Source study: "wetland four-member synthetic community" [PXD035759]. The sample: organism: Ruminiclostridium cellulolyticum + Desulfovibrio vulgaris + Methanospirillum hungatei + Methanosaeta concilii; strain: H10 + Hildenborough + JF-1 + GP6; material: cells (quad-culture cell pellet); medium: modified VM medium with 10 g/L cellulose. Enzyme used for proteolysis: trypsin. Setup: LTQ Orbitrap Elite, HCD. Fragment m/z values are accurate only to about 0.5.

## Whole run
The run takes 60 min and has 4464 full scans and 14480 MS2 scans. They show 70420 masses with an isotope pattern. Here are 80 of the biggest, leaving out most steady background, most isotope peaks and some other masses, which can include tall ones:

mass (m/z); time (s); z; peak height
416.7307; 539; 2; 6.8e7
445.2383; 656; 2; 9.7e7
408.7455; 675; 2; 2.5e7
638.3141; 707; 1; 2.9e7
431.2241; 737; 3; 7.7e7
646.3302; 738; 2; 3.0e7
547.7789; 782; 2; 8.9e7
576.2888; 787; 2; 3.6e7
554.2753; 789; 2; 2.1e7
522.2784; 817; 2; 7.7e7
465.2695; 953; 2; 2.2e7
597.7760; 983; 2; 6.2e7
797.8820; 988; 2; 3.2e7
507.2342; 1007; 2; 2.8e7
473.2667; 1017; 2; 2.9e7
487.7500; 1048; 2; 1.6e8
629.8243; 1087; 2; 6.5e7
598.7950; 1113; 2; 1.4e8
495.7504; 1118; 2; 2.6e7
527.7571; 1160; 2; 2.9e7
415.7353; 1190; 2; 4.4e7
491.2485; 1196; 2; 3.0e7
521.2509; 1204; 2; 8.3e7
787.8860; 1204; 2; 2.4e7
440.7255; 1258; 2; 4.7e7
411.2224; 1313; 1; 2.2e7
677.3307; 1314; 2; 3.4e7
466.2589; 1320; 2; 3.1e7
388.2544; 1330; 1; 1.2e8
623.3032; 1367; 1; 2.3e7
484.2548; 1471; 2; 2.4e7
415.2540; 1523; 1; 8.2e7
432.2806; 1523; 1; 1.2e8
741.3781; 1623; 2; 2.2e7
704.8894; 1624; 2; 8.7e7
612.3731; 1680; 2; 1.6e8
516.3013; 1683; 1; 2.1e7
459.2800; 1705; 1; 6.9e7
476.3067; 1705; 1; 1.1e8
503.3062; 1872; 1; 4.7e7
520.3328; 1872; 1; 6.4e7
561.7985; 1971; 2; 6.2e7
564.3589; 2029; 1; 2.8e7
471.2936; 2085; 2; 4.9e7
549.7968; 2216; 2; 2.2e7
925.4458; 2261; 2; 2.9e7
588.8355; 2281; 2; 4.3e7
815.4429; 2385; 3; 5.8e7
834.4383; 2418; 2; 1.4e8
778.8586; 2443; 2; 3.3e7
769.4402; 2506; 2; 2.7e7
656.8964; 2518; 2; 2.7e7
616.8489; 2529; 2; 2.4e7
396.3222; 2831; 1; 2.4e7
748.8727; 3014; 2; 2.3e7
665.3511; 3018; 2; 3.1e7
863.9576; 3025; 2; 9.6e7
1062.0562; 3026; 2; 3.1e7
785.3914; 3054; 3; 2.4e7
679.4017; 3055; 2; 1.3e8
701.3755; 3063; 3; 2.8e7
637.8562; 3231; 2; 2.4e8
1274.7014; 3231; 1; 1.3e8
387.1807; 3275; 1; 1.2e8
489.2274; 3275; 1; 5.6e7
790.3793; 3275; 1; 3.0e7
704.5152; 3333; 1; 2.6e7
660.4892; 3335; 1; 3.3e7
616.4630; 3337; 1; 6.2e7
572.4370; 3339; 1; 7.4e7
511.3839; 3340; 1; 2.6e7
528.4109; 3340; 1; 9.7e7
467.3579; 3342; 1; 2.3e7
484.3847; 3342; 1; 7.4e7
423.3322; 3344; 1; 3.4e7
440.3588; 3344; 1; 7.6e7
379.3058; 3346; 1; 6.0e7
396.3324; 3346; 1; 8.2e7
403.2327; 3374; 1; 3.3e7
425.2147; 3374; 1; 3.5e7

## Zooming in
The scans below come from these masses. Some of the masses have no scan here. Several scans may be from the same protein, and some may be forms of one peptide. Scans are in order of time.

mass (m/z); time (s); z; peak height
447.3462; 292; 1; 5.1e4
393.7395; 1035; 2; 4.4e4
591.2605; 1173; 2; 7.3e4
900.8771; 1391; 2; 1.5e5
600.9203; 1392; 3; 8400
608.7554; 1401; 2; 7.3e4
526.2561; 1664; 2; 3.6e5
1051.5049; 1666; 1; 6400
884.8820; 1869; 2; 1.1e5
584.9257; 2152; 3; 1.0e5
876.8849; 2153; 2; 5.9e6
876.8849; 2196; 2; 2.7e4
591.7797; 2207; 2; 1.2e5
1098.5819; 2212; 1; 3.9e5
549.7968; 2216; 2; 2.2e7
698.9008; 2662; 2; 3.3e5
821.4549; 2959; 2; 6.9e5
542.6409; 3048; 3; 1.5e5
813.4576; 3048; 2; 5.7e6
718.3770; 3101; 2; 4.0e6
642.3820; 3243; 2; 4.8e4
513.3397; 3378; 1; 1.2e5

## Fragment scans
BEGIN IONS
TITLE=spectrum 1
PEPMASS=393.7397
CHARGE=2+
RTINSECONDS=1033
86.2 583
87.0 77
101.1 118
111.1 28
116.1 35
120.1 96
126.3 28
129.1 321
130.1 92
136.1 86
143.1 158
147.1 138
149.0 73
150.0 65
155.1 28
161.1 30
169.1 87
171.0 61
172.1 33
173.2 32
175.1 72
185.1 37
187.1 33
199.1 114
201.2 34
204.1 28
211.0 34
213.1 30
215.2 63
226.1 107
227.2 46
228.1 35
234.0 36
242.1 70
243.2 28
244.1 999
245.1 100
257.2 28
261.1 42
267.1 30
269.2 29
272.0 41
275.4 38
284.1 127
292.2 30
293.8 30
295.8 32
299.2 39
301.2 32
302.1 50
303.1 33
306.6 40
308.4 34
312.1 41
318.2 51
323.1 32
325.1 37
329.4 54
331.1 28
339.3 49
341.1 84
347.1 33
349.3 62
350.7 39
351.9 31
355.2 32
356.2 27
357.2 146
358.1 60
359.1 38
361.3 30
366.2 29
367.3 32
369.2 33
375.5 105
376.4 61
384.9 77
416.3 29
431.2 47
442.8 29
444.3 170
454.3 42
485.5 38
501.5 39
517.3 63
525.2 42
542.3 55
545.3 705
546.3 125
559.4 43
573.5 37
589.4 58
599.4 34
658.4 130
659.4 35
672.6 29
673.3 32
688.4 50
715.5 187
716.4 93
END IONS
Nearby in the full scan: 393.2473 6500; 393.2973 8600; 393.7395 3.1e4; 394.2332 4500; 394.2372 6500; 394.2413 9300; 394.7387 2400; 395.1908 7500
Annotated peaks:
86.2 imm L/I
101.1 a2
111.1 b2-H2O
129.1 b2
147.1 y1
226.1 y2-H2O
242.1 b3
244.1 y2
325.1 b4-H2O
339.3 y3-H2O
357.2 y3
444.3 y4
525.2 b6-H2O
545.3 y5
546.3 y5 M+1
658.4 y6
659.4 y6 M+1
715.5 y7
716.4 y7 M+1
Proposed sequence: AGITSLPK 0.99
Protein: Extracellular solute-binding protein family 1 (Ccel_2997, B8I8V9)

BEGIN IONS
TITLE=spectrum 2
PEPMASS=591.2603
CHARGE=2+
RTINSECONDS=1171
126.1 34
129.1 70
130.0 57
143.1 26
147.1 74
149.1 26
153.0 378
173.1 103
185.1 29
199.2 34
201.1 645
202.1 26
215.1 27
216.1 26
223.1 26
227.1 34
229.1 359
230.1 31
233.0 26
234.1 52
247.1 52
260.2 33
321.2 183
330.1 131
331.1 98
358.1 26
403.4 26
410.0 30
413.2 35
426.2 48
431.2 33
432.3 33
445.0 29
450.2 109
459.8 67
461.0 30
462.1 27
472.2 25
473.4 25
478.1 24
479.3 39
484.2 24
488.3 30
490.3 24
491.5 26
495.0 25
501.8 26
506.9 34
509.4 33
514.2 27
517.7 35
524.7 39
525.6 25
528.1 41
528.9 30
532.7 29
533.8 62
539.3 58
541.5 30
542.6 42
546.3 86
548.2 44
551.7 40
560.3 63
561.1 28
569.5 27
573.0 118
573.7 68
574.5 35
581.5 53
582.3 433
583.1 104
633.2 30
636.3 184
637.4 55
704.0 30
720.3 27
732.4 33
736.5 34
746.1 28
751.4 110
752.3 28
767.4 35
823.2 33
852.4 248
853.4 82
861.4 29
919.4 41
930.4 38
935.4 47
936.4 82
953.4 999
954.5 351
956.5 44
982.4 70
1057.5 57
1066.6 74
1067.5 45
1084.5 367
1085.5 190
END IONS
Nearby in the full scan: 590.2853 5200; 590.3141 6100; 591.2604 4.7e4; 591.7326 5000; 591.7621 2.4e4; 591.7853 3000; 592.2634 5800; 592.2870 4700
Annotated peaks:
147.1 y1
201.1 a2
229.1 b2
234.1 y2
321.2 y3
330.1 b3
413.2 b4-H2O
431.2 b4
450.2 y4
546.3 b5
582.3 precursor-H2O²⁺
583.1 precursor-NH3²⁺
636.3 y5
637.4 y5 M+1
732.4 b6
751.4 y6
752.3 y6 M+1
852.4 y7
853.4 y7 M+1
861.4 b7
930.4 b8-H2O
935.4 y8-H2O
936.4 y8-NH3
953.4 y8
954.5 y8 M+1
1084.5 y9
1085.5 y9 M+1
Proposed sequence: PMTTDWESSK 0.99
Protein: Extracellular solute-binding protein family 1 (Ccel_2997, B8I8V9)

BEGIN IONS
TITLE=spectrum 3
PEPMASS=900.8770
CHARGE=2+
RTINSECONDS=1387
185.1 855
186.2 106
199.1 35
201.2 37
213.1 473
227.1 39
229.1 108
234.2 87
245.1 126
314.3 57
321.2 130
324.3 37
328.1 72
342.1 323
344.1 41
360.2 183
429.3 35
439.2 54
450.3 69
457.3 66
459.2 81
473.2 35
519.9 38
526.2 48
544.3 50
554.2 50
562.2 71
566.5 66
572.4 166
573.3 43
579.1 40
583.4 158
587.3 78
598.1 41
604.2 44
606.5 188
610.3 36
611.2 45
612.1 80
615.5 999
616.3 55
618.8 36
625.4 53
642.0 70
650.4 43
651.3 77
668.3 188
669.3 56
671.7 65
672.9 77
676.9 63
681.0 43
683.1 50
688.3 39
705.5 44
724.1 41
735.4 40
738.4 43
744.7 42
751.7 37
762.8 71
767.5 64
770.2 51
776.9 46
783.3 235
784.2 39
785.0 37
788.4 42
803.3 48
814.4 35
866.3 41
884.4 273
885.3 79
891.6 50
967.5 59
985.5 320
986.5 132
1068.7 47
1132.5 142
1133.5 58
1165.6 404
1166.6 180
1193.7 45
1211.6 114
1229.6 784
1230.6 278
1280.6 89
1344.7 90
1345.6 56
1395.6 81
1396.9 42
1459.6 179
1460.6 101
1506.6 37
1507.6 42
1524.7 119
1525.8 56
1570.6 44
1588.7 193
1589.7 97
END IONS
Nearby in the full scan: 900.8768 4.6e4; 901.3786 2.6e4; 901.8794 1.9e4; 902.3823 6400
Relative to scan 2, this peptide measures about 619.23 Da heavier. The peaks in common include that scan's y2, y3 and y4.
Annotated peaks:
185.1 a2
213.1 b2
234.2 y2
314.3 a3
321.2 y3
324.3 b3-H2O
342.1 b3
429.3 a4
439.2 b4-H2O
450.3 y4
457.3 b4
544.3 a5
554.2 b5-H2O
572.4 b5
573.3 b5 M+1
606.5 y10-H2O²⁺
615.5 y10²⁺
650.4 y5-H2O
668.3 y5
672.9 y11²⁺
783.3 y6
784.2 y6 M+1
788.4 a7
866.3 y7-H2O
884.4 y7
885.3 y7 M+1
967.5 y8-H2O
985.5 y8
986.5 y8 M+1
1132.5 y9
1211.6 y10-H2O
1229.6 y10
1230.6 y10 M+1
1344.7 y11
1345.6 y11 M+1
1459.6 y12
1460.6 y12 M+1
1570.6 y13-H2O
1588.7 y13
1589.7 y13 M+1
Proposed sequence: LVEDDPM[Oxidation]TTDW[Dioxidation]ESSK 0.90
Protein: Extracellular solute-binding protein family 1 (Ccel_2997, B8I8V9)

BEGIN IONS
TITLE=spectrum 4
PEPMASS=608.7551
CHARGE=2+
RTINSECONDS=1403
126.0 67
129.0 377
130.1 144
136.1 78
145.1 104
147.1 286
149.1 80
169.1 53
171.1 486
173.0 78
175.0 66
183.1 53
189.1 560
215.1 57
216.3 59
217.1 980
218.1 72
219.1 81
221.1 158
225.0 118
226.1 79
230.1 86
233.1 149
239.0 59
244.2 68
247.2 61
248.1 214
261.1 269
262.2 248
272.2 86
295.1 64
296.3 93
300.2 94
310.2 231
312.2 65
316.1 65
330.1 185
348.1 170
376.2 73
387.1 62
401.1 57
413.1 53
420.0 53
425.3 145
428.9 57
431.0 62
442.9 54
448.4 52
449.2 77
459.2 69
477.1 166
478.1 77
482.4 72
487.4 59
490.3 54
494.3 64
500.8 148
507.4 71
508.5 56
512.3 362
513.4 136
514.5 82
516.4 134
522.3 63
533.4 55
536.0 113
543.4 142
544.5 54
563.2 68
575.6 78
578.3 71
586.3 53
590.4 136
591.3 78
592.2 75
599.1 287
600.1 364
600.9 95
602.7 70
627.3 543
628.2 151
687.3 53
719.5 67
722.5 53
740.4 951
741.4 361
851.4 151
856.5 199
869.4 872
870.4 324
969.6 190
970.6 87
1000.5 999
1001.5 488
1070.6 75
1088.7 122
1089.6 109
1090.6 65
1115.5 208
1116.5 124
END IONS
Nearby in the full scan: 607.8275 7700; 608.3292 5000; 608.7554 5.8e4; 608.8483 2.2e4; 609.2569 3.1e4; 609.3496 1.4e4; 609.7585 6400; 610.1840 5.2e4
Annotated peaks:
136.1 imm Y
147.1 y1
189.1 a2
217.1 b2
244.2 y2-H2O
262.2 y2
330.1 b3-H2O
348.1 b3
425.3 y3
449.2 a4
459.2 b4-H2O
477.1 b4
494.3 y4-H2O
500.8 y8²⁺
512.3 y4
513.4 y4 M+1
590.4 b5
600.1 precursor-H2O²⁺
627.3 y5
628.2 y5 M+1
687.3 b6-H2O
740.4 y6
741.4 y6 M+1
851.4 y7-H2O
869.4 y7
870.4 y7 M+1
1000.5 y8
1001.5 y8 M+1
1070.6 b9
1115.5 y9
1116.5 y9 M+1
Proposed sequence: TDMELDSYDK 0.99
Protein: Extracellular solute-binding protein family 1 (Ccel_2997, B8I8V9)

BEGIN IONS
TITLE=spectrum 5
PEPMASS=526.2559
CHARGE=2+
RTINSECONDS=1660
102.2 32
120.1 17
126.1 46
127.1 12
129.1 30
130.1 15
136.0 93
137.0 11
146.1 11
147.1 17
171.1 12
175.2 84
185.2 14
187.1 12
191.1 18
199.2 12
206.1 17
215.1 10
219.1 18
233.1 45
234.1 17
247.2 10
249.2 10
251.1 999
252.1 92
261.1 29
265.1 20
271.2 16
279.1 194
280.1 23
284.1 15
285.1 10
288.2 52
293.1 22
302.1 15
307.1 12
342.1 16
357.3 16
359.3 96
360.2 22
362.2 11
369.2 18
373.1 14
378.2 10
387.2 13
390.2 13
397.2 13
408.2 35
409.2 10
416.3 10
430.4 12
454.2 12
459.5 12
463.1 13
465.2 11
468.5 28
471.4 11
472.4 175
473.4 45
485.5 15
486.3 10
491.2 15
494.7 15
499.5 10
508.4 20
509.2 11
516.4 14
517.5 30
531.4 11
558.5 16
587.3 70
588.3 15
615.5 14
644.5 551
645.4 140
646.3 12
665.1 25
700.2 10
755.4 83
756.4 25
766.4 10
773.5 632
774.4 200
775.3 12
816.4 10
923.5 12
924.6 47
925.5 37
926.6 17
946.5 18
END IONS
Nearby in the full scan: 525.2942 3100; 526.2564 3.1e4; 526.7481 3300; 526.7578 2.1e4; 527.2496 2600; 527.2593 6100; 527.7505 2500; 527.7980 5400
Annotated peaks:
136.0 imm Y
175.2 y1
251.1 a2
261.1 b2-H2O
279.1 b2
288.2 y2
359.3 y3
360.2 y3 M+1
408.2 b3
409.2 b3 M+1
472.4 y4
473.4 y4 M+1
517.5 precursor-H2O²⁺
587.3 y5
588.3 y5 M+1
644.5 y6
645.4 y6 M+1
755.4 y7-H2O
773.5 y7
774.4 y7 M+1
Proposed sequence: DYEGDLAIR 0.99
Protein: Extracellular solute-binding protein family 1 (Ccel_2997, B8I8V9)

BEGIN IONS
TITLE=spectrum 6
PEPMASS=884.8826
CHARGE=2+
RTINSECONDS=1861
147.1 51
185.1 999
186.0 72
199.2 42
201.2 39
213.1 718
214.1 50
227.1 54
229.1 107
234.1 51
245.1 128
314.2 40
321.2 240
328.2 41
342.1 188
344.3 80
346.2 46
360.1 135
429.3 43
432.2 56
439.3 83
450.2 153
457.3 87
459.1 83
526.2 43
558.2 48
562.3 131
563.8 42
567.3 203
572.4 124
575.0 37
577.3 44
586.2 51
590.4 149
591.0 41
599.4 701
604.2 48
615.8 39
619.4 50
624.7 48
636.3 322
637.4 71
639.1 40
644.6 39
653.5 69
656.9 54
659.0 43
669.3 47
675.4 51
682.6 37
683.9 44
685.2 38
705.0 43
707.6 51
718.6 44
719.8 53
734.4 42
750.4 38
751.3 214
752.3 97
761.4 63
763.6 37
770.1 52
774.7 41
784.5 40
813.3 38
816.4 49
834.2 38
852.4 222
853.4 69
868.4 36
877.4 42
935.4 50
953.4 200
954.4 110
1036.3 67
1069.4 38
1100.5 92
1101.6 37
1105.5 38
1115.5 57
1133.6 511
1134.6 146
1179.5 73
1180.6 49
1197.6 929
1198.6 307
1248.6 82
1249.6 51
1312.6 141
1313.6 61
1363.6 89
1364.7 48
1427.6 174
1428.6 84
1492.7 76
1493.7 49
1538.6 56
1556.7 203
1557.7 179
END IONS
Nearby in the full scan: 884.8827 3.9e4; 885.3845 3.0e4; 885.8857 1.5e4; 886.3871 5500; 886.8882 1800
Against scan 3, the neutral mass is about 31.99 Da lighter. Shared peaks include scan 3's b2, b3, b4, b5, y2, y3 and y4. Shifted by that mass: that scan's y5 to 636.3, y6 to 751.3, y7 to 852.4, y8 to 953.4, y9 to 1100.5.
Annotated peaks:
147.1 y1
185.1 a2
213.1 b2
234.1 y2
314.2 a3
321.2 y3
342.1 b3
429.3 a4
432.2 y4-H2O
439.3 b4-H2O
450.2 y4
457.3 b4
572.4 b5
590.4 y10-H2O²⁺
599.4 y10²⁺
619.4 y5-NH3
636.3 y5
637.4 y5 M+1
656.9 y11²⁺
669.3 b6
734.4 y6-NH3
751.3 y6
752.3 y6 M+1
816.4 b7
852.4 y7
853.4 y7 M+1
935.4 y8-H2O
953.4 y8
954.4 y8 M+1
1100.5 y9
1101.6 y9 M+1
1105.5 a10
1115.5 b10-H2O
1133.6 b10
1134.6 b10 M+1
1179.5 y10-H2O
1197.6 y10
1198.6 y10 M+1
1312.6 y11
1313.6 y11 M+1
1427.6 y12
1428.6 y12 M+1
1538.6 y13-H2O
1556.7 y13
1557.7 y13 M+1
Proposed sequence: LVEDDPM[Oxidation]TTDWESSK 0.99
Protein: Extracellular solute-binding protein family 1 (Ccel_2997, B8I8V9)

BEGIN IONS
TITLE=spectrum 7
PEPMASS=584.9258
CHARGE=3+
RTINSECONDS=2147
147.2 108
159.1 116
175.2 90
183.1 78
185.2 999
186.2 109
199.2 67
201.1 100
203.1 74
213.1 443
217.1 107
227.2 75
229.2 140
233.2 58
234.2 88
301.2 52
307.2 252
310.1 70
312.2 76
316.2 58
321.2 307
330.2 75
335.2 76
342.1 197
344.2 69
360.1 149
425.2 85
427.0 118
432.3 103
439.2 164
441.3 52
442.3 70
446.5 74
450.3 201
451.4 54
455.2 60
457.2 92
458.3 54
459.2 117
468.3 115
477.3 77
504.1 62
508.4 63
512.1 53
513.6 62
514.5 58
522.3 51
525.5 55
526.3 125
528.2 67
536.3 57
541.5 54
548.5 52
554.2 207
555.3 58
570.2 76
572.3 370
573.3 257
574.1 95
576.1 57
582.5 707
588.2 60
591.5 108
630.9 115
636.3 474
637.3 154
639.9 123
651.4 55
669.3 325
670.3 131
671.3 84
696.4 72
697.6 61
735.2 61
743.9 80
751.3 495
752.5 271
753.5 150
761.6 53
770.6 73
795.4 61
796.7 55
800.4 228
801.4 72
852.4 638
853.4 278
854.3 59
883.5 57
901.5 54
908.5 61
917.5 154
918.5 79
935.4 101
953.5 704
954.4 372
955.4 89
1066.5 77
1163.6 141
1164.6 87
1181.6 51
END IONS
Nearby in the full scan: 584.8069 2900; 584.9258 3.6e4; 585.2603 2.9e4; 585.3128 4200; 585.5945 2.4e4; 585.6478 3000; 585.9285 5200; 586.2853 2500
Compared with scan 6, this peptide measures about 16.00 Da lighter. The peaks in common include that scan's y1, y2, y3, y4, y5, y6, y7 and y8. Shifted by that mass, divided by the ion's charge: scan 6's b7 to 800.4, y10 to 1181.6, y10²⁺ to 591.5.
Annotated peaks:
147.2 y1
159.1 imm W
185.2 a2
213.1 b2
217.1 y2-NH3
229.2 b4²⁺
234.2 y2
321.2 y3
342.1 b3
427.0 y7²⁺
432.3 y4-H2O
439.2 b4-H2O
442.3 b8-H2O²⁺
450.3 y4
457.2 b4
468.3 y8-H2O²⁺
477.3 y8²⁺
554.2 b5-H2O
555.3 b5-H2O M+1
572.3 b5
582.5 y10-H2O²⁺
591.5 y10²⁺
636.3 y5
637.3 y5 M+1
639.9 y11-H2O²⁺
669.3 b6
670.3 b6 M+1
751.3 y6
752.5 y6 M+1
800.4 b7
801.4 b7 M+1
852.4 y7
853.4 y7 M+1
901.5 b8
935.4 y8-H2O
953.5 y8
954.4 y8 M+1
1066.5 y9-H2O
1181.6 y10
Proposed sequence: LVEDDPMTTDWESSK 0.99
Protein: Extracellular solute-binding protein family 1 (Ccel_2997, B8I8V9)

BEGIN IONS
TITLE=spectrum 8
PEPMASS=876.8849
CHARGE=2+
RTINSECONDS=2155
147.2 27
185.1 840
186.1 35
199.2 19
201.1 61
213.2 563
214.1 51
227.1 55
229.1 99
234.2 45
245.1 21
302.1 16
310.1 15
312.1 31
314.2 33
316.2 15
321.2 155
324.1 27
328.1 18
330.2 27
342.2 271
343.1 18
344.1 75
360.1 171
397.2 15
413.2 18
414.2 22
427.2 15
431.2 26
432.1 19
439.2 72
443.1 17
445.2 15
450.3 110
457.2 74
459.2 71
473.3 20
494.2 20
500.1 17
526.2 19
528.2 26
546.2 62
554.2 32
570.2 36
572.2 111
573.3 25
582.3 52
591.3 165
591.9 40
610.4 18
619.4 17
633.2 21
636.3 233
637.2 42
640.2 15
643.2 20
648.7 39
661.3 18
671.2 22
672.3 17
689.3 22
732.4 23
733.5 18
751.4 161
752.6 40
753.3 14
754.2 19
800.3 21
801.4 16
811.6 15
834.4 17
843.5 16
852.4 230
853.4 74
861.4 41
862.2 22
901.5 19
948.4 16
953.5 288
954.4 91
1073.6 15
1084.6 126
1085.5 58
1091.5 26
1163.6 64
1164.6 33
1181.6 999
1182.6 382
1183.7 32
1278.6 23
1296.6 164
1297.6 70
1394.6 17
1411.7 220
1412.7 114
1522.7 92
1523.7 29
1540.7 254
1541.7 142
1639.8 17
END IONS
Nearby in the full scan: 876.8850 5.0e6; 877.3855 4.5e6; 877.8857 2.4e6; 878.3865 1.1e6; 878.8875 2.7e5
The same neutral mass as scan 7, at another charge and at about the same time. The peaks in common include scan 7's y3, y4, y5, y6, y7, y8, y10 and y10²⁺.
Annotated peaks:
147.2 y1
185.1 a2
213.2 b2
234.2 y2
314.2 a3
321.2 y3
324.1 b3-H2O
342.2 b3
439.2 b4-H2O
450.3 y4
457.2 b4
554.2 b5-H2O
572.2 b5
573.3 b5 M+1
582.3 y10-H2O²⁺
591.3 y10²⁺
636.3 y5
637.2 y5 M+1
648.7 y11²⁺
751.4 y6
800.3 b7
852.4 y7
853.4 y7 M+1
901.5 b8
953.5 y8
954.4 y8 M+1
1084.6 y9
1085.5 y9 M+1
1163.6 y10-H2O
1181.6 y10
1182.6 y10 M+1
1278.6 y11-H2O
1296.6 y11
1297.6 y11 M+1
1411.7 y12
1412.7 y12 M+1
1522.7 y13-H2O
1540.7 y13
1541.7 y13 M+1
Proposed sequence: LVEDDPMTTDWESSK 0.99
Protein: Extracellular solute-binding protein family 1 (Ccel_2997, B8I8V9)

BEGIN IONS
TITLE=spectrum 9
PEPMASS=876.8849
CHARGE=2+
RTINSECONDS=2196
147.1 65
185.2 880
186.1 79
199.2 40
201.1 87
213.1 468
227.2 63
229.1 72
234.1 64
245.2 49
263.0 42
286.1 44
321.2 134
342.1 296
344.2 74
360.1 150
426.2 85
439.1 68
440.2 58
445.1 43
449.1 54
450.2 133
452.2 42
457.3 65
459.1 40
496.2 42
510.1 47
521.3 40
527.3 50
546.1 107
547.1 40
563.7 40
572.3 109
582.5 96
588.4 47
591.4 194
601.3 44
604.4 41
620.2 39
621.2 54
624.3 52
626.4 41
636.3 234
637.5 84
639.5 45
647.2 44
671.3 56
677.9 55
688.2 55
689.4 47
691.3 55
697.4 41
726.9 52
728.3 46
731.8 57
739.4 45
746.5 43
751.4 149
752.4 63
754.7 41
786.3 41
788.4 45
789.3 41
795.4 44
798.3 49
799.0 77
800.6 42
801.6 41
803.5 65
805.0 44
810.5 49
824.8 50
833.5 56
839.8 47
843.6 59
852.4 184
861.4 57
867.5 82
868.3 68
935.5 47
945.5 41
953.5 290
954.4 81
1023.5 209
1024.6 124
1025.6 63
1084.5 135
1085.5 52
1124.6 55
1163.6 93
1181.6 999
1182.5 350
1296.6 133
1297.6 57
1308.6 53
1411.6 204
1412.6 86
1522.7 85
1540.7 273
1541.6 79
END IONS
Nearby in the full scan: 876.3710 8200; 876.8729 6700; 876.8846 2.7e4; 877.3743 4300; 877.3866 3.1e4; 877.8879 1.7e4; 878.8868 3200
Same precursor as scan 8. Recurring here: that scan's y7, y8, y9, y10, y10²⁺, y11, y12 and y13.
Annotated peaks:
147.1 y1
185.2 a2
213.1 b2
234.1 y2
321.2 y3
342.1 b3
450.2 y4
457.3 b4
572.3 b5
582.5 y10-H2O²⁺
591.4 y10²⁺
636.3 y5
637.5 y5 M+1
751.4 y6
752.4 y6 M+1
852.4 y7
935.5 y8-H2O
953.5 y8
954.4 y8 M+1
1084.5 y9
1085.5 y9 M+1
1163.6 y10-H2O
1181.6 y10
1182.5 y10 M+1
1296.6 y11
1297.6 y11 M+1
1411.6 y12
1412.6 y12 M+1
1522.7 y13-H2O
1540.7 y13
1541.6 y13 M+1
Proposed sequence: LVEDDPMTTDWESSK 0.99
Protein: Extracellular solute-binding protein family 1 (Ccel_2997, B8I8V9)

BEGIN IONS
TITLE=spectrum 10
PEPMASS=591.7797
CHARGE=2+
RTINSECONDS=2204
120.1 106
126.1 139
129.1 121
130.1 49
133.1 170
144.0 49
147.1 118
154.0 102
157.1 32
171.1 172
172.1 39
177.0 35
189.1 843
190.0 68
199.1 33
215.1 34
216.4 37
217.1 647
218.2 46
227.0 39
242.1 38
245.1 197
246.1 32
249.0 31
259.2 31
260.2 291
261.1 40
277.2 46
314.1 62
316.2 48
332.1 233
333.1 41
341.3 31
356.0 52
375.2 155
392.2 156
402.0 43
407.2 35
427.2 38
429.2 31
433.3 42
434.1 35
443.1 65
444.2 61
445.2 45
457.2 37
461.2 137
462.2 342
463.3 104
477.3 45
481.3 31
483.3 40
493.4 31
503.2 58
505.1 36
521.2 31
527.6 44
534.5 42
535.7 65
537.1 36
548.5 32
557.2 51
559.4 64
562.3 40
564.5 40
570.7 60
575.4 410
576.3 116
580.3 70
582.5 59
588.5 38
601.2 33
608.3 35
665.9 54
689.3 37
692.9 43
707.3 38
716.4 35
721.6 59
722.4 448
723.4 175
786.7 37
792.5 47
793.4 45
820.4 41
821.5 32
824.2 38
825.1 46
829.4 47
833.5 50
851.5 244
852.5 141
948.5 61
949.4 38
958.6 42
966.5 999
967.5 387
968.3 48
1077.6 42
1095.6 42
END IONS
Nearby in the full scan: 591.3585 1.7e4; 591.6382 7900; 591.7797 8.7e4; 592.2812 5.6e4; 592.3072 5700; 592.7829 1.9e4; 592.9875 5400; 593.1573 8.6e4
Annotated peaks:
120.1 imm F
129.1 y1-H2O
147.1 y1
189.1 a2
199.1 b2-H2O
217.1 b2
260.2 y2
314.1 b3-H2O
332.1 b3
375.2 y3
433.3 a4
443.1 b4-H2O
461.2 b4
462.2 y4
463.3 y4 M+1
575.4 y5
576.3 y5 M+1
580.3 a5
608.3 b5
722.4 y6
723.4 y6 M+1
833.5 y7-H2O
851.5 y7
852.5 y7 M+1
948.5 y8-H2O
966.5 y8
967.5 y8 M+1
1095.6 y9
Proposed sequence: SEDEFLSDLK 0.99
Protein: Extracellular solute-binding protein family 1 (Ccel_2997, B8I8V9)

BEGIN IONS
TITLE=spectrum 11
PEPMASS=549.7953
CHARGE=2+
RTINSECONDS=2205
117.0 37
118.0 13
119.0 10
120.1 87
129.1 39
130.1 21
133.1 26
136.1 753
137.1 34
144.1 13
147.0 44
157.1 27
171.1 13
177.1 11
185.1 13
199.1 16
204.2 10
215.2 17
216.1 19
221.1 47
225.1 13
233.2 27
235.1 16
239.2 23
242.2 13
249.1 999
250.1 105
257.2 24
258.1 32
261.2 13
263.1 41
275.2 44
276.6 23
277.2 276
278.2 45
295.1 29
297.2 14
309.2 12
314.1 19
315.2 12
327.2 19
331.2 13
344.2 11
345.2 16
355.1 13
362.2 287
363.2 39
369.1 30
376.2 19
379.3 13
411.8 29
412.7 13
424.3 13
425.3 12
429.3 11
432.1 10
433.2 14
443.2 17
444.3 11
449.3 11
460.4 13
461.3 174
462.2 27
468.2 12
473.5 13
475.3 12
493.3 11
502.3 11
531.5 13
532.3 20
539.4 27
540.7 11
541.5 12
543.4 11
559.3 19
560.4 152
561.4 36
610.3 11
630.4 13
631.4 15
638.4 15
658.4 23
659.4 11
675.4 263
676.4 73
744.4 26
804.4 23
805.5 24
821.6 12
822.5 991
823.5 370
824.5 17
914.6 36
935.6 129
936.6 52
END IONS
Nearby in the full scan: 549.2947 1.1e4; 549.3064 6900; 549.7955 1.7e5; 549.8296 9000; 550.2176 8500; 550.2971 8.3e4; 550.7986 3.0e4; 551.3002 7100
Annotated peaks:
120.1 imm F
129.1 y1-H2O
147.0 y1
249.1 a2
257.2 y2-H2O
258.1 y2-NH3
275.2 y2
277.2 b2
362.2 y3
363.2 y3 M+1
411.8 y7²⁺
461.3 y4
462.2 y4 M+1
539.4 b4
560.4 y5
561.4 y5 M+1
658.4 y6-NH3
659.4 y6-NH3 M+1
675.4 y6
676.4 y6 M+1
804.4 y7-H2O
805.5 y7-NH3
822.5 y7
823.5 y7 M+1
935.6 y8
936.6 y8 M+1
Proposed sequence: YLFDVVSQK 0.99
Protein: Extracellular solute-binding protein family 1 (Ccel_2997, B8I8V9)

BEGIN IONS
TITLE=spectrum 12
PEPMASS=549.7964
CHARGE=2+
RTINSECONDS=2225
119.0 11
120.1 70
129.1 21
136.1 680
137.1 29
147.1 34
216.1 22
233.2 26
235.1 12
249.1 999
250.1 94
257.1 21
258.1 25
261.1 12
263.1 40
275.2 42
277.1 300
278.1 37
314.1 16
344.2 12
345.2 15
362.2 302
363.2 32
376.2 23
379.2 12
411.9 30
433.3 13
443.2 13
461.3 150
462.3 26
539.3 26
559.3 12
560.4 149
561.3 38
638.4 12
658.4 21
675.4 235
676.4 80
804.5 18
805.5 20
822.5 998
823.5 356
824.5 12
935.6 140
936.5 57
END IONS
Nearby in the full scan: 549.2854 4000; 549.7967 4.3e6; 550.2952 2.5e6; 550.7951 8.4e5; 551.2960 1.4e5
Same precursor as scan 11 and at about the same time. Shared peaks include that scan's y2, y3, y4, y5, y6, y7, y7²⁺ and y8.
Annotated peaks:
120.1 imm F
129.1 y1-H2O
147.1 y1
249.1 a2
258.1 y2-NH3
275.2 y2
277.1 b2
362.2 y3
363.2 y3 M+1
411.9 y7²⁺
461.3 y4
462.3 y4 M+1
539.3 b4
560.4 y5
561.3 y5 M+1
638.4 b5
658.4 y6-NH3
675.4 y6
676.4 y6 M+1
804.5 y7-H2O
805.5 y7-NH3
822.5 y7
823.5 y7 M+1
935.6 y8
936.5 y8 M+1
Proposed sequence: YLFDVVSQK 0.99
Protein: Extracellular solute-binding protein family 1 (Ccel_2997, B8I8V9)

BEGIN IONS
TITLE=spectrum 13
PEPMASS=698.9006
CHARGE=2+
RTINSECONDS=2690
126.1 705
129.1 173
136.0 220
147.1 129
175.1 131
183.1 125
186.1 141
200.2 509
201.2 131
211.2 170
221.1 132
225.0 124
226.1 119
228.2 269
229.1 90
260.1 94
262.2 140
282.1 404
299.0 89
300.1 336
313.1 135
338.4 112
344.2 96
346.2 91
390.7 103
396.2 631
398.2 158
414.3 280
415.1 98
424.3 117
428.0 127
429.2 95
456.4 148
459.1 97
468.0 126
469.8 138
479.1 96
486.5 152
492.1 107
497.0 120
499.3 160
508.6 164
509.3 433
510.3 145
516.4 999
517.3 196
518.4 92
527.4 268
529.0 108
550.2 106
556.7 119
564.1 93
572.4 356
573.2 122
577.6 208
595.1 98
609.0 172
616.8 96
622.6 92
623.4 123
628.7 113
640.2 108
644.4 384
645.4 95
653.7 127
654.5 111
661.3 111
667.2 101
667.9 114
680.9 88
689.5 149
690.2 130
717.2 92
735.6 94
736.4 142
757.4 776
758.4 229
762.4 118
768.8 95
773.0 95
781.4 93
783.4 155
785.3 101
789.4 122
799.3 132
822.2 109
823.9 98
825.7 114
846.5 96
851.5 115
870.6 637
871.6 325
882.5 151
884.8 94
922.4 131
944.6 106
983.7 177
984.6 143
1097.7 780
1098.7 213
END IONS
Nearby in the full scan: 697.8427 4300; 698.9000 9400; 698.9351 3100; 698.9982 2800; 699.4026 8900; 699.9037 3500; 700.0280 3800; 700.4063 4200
Annotated peaks: -
Proposed sequence: unassigned

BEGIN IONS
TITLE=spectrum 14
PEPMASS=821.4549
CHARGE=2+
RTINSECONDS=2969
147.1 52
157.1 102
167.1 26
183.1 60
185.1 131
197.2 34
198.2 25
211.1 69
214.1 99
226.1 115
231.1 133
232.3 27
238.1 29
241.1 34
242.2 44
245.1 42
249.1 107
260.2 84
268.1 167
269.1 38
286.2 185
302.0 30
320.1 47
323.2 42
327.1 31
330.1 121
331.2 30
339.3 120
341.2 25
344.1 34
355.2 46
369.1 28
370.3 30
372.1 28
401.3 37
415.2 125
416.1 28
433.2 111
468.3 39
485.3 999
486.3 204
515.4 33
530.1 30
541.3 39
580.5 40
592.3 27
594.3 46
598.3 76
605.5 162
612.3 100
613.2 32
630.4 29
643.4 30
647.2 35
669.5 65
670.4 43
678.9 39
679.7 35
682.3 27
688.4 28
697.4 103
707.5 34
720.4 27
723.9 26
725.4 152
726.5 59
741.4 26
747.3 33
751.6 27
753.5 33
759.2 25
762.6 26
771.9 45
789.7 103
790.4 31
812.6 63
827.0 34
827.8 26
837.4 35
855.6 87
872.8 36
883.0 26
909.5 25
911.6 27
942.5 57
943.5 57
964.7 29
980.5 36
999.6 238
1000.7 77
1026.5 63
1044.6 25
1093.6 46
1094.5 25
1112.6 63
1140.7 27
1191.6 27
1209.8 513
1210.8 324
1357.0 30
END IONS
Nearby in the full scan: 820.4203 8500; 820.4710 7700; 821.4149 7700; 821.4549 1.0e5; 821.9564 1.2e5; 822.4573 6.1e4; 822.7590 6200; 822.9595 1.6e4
Annotated peaks:
147.1 y1
157.1 a2
167.1 b2-H2O
185.1 b2
242.2 y2-H2O
260.2 y2
268.1 b3-H2O
286.2 b3
370.3 y3-H2O
415.2 b4-H2O
416.1 b4-H2O M+1
433.2 b4
468.3 y4-NH3
485.3 y4
486.3 y4 M+1
598.3 y5
605.5 y11²⁺
643.4 b6
669.5 y6
855.6 y7
942.5 y8
999.6 y9
1000.7 y9 M+1
1026.5 b10-H2O
1044.6 b10
1112.6 y10
1191.6 y11-H2O
1209.8 y11
1210.8 y11 M+1
Proposed sequence: IATM[Oxidation]PLGSWAIPQIK 0.99
Protein: Extracellular solute-binding protein family 1 (Ccel_2997, B8I8V9)

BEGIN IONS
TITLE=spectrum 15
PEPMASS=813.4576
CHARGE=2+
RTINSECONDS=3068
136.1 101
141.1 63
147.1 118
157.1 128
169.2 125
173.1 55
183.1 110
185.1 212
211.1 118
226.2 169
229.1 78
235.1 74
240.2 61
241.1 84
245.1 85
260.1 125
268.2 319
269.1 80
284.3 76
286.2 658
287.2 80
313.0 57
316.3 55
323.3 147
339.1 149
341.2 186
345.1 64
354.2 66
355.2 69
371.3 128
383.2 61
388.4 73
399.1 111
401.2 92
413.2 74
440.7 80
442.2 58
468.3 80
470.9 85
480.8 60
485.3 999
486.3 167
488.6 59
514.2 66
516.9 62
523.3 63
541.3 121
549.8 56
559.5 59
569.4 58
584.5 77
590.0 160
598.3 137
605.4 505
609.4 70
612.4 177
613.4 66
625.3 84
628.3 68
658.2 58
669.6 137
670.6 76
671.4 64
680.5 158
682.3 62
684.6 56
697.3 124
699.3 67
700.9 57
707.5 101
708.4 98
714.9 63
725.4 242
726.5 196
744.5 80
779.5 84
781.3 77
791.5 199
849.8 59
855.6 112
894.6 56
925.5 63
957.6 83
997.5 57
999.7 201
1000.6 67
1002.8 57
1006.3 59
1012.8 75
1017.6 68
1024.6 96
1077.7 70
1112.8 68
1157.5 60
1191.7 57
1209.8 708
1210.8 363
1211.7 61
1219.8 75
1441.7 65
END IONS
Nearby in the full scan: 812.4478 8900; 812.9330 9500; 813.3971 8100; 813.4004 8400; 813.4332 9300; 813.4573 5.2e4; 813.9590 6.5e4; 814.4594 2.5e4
Relative to scan 14, this peptide measures about 15.99 Da lighter. The peaks in common include scan 14's y4, y5, y6, y7, y9, y10, y11 and y11²⁺.
Annotated peaks:
147.1 y1
157.1 a2
185.1 b2
260.1 y2
268.2 b3-H2O
286.2 b3
371.3 y3-NH3
388.4 y3
399.1 b4-H2O
468.3 y4-NH3
485.3 y4
514.2 b5
598.3 y5
605.4 y11²⁺
609.4 b6-H2O
669.6 y6
670.6 y6 M+1
855.6 y7
925.5 y8-NH3
957.6 b9
999.7 y9
1112.8 y10
1191.7 y11-H2O
1209.8 y11
1210.8 y11 M+1
Proposed sequence: IATMPLGSWAIPQIK 0.99
Protein: Extracellular solute-binding protein family 1 (Ccel_2997, B8I8V9)

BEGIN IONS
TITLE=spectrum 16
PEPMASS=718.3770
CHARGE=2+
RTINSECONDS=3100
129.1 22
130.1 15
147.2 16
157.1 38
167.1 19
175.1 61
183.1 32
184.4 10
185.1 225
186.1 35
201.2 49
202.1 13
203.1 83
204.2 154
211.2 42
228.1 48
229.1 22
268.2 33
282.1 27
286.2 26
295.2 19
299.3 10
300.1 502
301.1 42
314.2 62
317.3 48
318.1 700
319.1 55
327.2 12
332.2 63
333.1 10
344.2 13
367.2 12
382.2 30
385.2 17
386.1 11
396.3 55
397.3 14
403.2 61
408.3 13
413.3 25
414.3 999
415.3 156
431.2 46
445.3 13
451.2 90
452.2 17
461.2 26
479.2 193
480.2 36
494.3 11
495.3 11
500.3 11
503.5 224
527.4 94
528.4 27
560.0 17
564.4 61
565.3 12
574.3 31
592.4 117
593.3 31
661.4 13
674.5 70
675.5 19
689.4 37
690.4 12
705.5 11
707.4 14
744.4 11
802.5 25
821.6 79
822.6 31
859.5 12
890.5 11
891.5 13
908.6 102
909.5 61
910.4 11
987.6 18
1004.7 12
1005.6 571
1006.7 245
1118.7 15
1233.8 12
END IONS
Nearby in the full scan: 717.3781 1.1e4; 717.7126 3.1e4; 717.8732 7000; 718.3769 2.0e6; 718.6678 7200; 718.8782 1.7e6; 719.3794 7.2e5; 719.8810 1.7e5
Annotated peaks:
129.1 y1-H2O
175.1 a2
185.1 b2-H2O
203.1 b2
204.2 y2
300.1 b3-H2O
317.3 y3
318.1 b3
396.3 y4-H2O
403.2 a4
413.3 b4-H2O
414.3 y4
415.3 y4 M+1
431.2 b4
503.5 y9²⁺
527.4 y5
674.5 y6
675.5 y6 M+1
821.6 y7
822.6 y7 M+1
908.6 y8
1005.6 y9
1006.7 y9 M+1
Proposed sequence: DSDLPSFFIPLGK 0.99
Protein: Extracellular solute-binding protein family 1 (Ccel_2997, B8I8V9)

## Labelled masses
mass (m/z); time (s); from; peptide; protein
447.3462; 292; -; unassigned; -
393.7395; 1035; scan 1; AGITSLPK; Extracellular solute-binding protein family 1 (B8I8V9)
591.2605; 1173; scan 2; PMTTDWESSK; Extracellular solute-binding protein family 1 (B8I8V9)
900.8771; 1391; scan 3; LVEDDPM[Oxidation]TTDW[Dioxidation]ESSK; Extracellular solute-binding protein family 1 (B8I8V9)
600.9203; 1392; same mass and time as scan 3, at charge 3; LVEDDPM[Oxidation]TTDW[Dioxidation]ESSK; Extracellular solute-binding protein family 1 (B8I8V9)
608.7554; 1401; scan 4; TDMELDSYDK; Extracellular solute-binding protein family 1 (B8I8V9)
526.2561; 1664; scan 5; DYEGDLAIR; Extracellular solute-binding protein family 1 (B8I8V9)
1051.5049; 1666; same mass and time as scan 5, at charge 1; DYEGDLAIR; Extracellular solute-binding protein family 1 (B8I8V9)
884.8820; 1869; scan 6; LVEDDPM[Oxidation]TTDWESSK; Extracellular solute-binding protein family 1 (B8I8V9)
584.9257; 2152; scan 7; LVEDDPMTTDWESSK; Extracellular solute-binding protein family 1 (B8I8V9)
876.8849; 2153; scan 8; LVEDDPMTTDWESSK; Extracellular solute-binding protein family 1 (B8I8V9)
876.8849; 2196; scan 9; LVEDDPMTTDWESSK; Extracellular solute-binding protein family 1 (B8I8V9)
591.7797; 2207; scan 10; SEDEFLSDLK; Extracellular solute-binding protein family 1 (B8I8V9)
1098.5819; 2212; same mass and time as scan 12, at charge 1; YLFDVVSQK; Extracellular solute-binding protein family 1 (B8I8V9)
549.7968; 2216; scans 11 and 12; YLFDVVSQK; Extracellular solute-binding protein family 1 (B8I8V9)
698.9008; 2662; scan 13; unassigned; -
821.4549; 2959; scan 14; IATM[Oxidation]PLGSWAIPQIK; Extracellular solute-binding protein family 1 (B8I8V9)
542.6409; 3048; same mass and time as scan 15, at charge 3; IATMPLGSWAIPQIK; Extracellular solute-binding protein family 1 (B8I8V9)
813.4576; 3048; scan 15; IATMPLGSWAIPQIK; Extracellular solute-binding protein family 1 (B8I8V9)
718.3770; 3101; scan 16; DSDLPSFFIPLGK; Extracellular solute-binding protein family 1 (B8I8V9)
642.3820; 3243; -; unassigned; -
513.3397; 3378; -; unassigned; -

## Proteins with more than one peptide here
- Scans 1, 2, 3, 4, 5, 6, 7, 8, 9, 10, 11, 12, 14, 15 and 16: 9 peptides of Extracellular solute-binding protein family 1 (Ccel_2997, B8I8V9). These scans cover residues 63-72, 97-105, 123-135, 177-194, 255-278 and 286-300 of its 462 residues.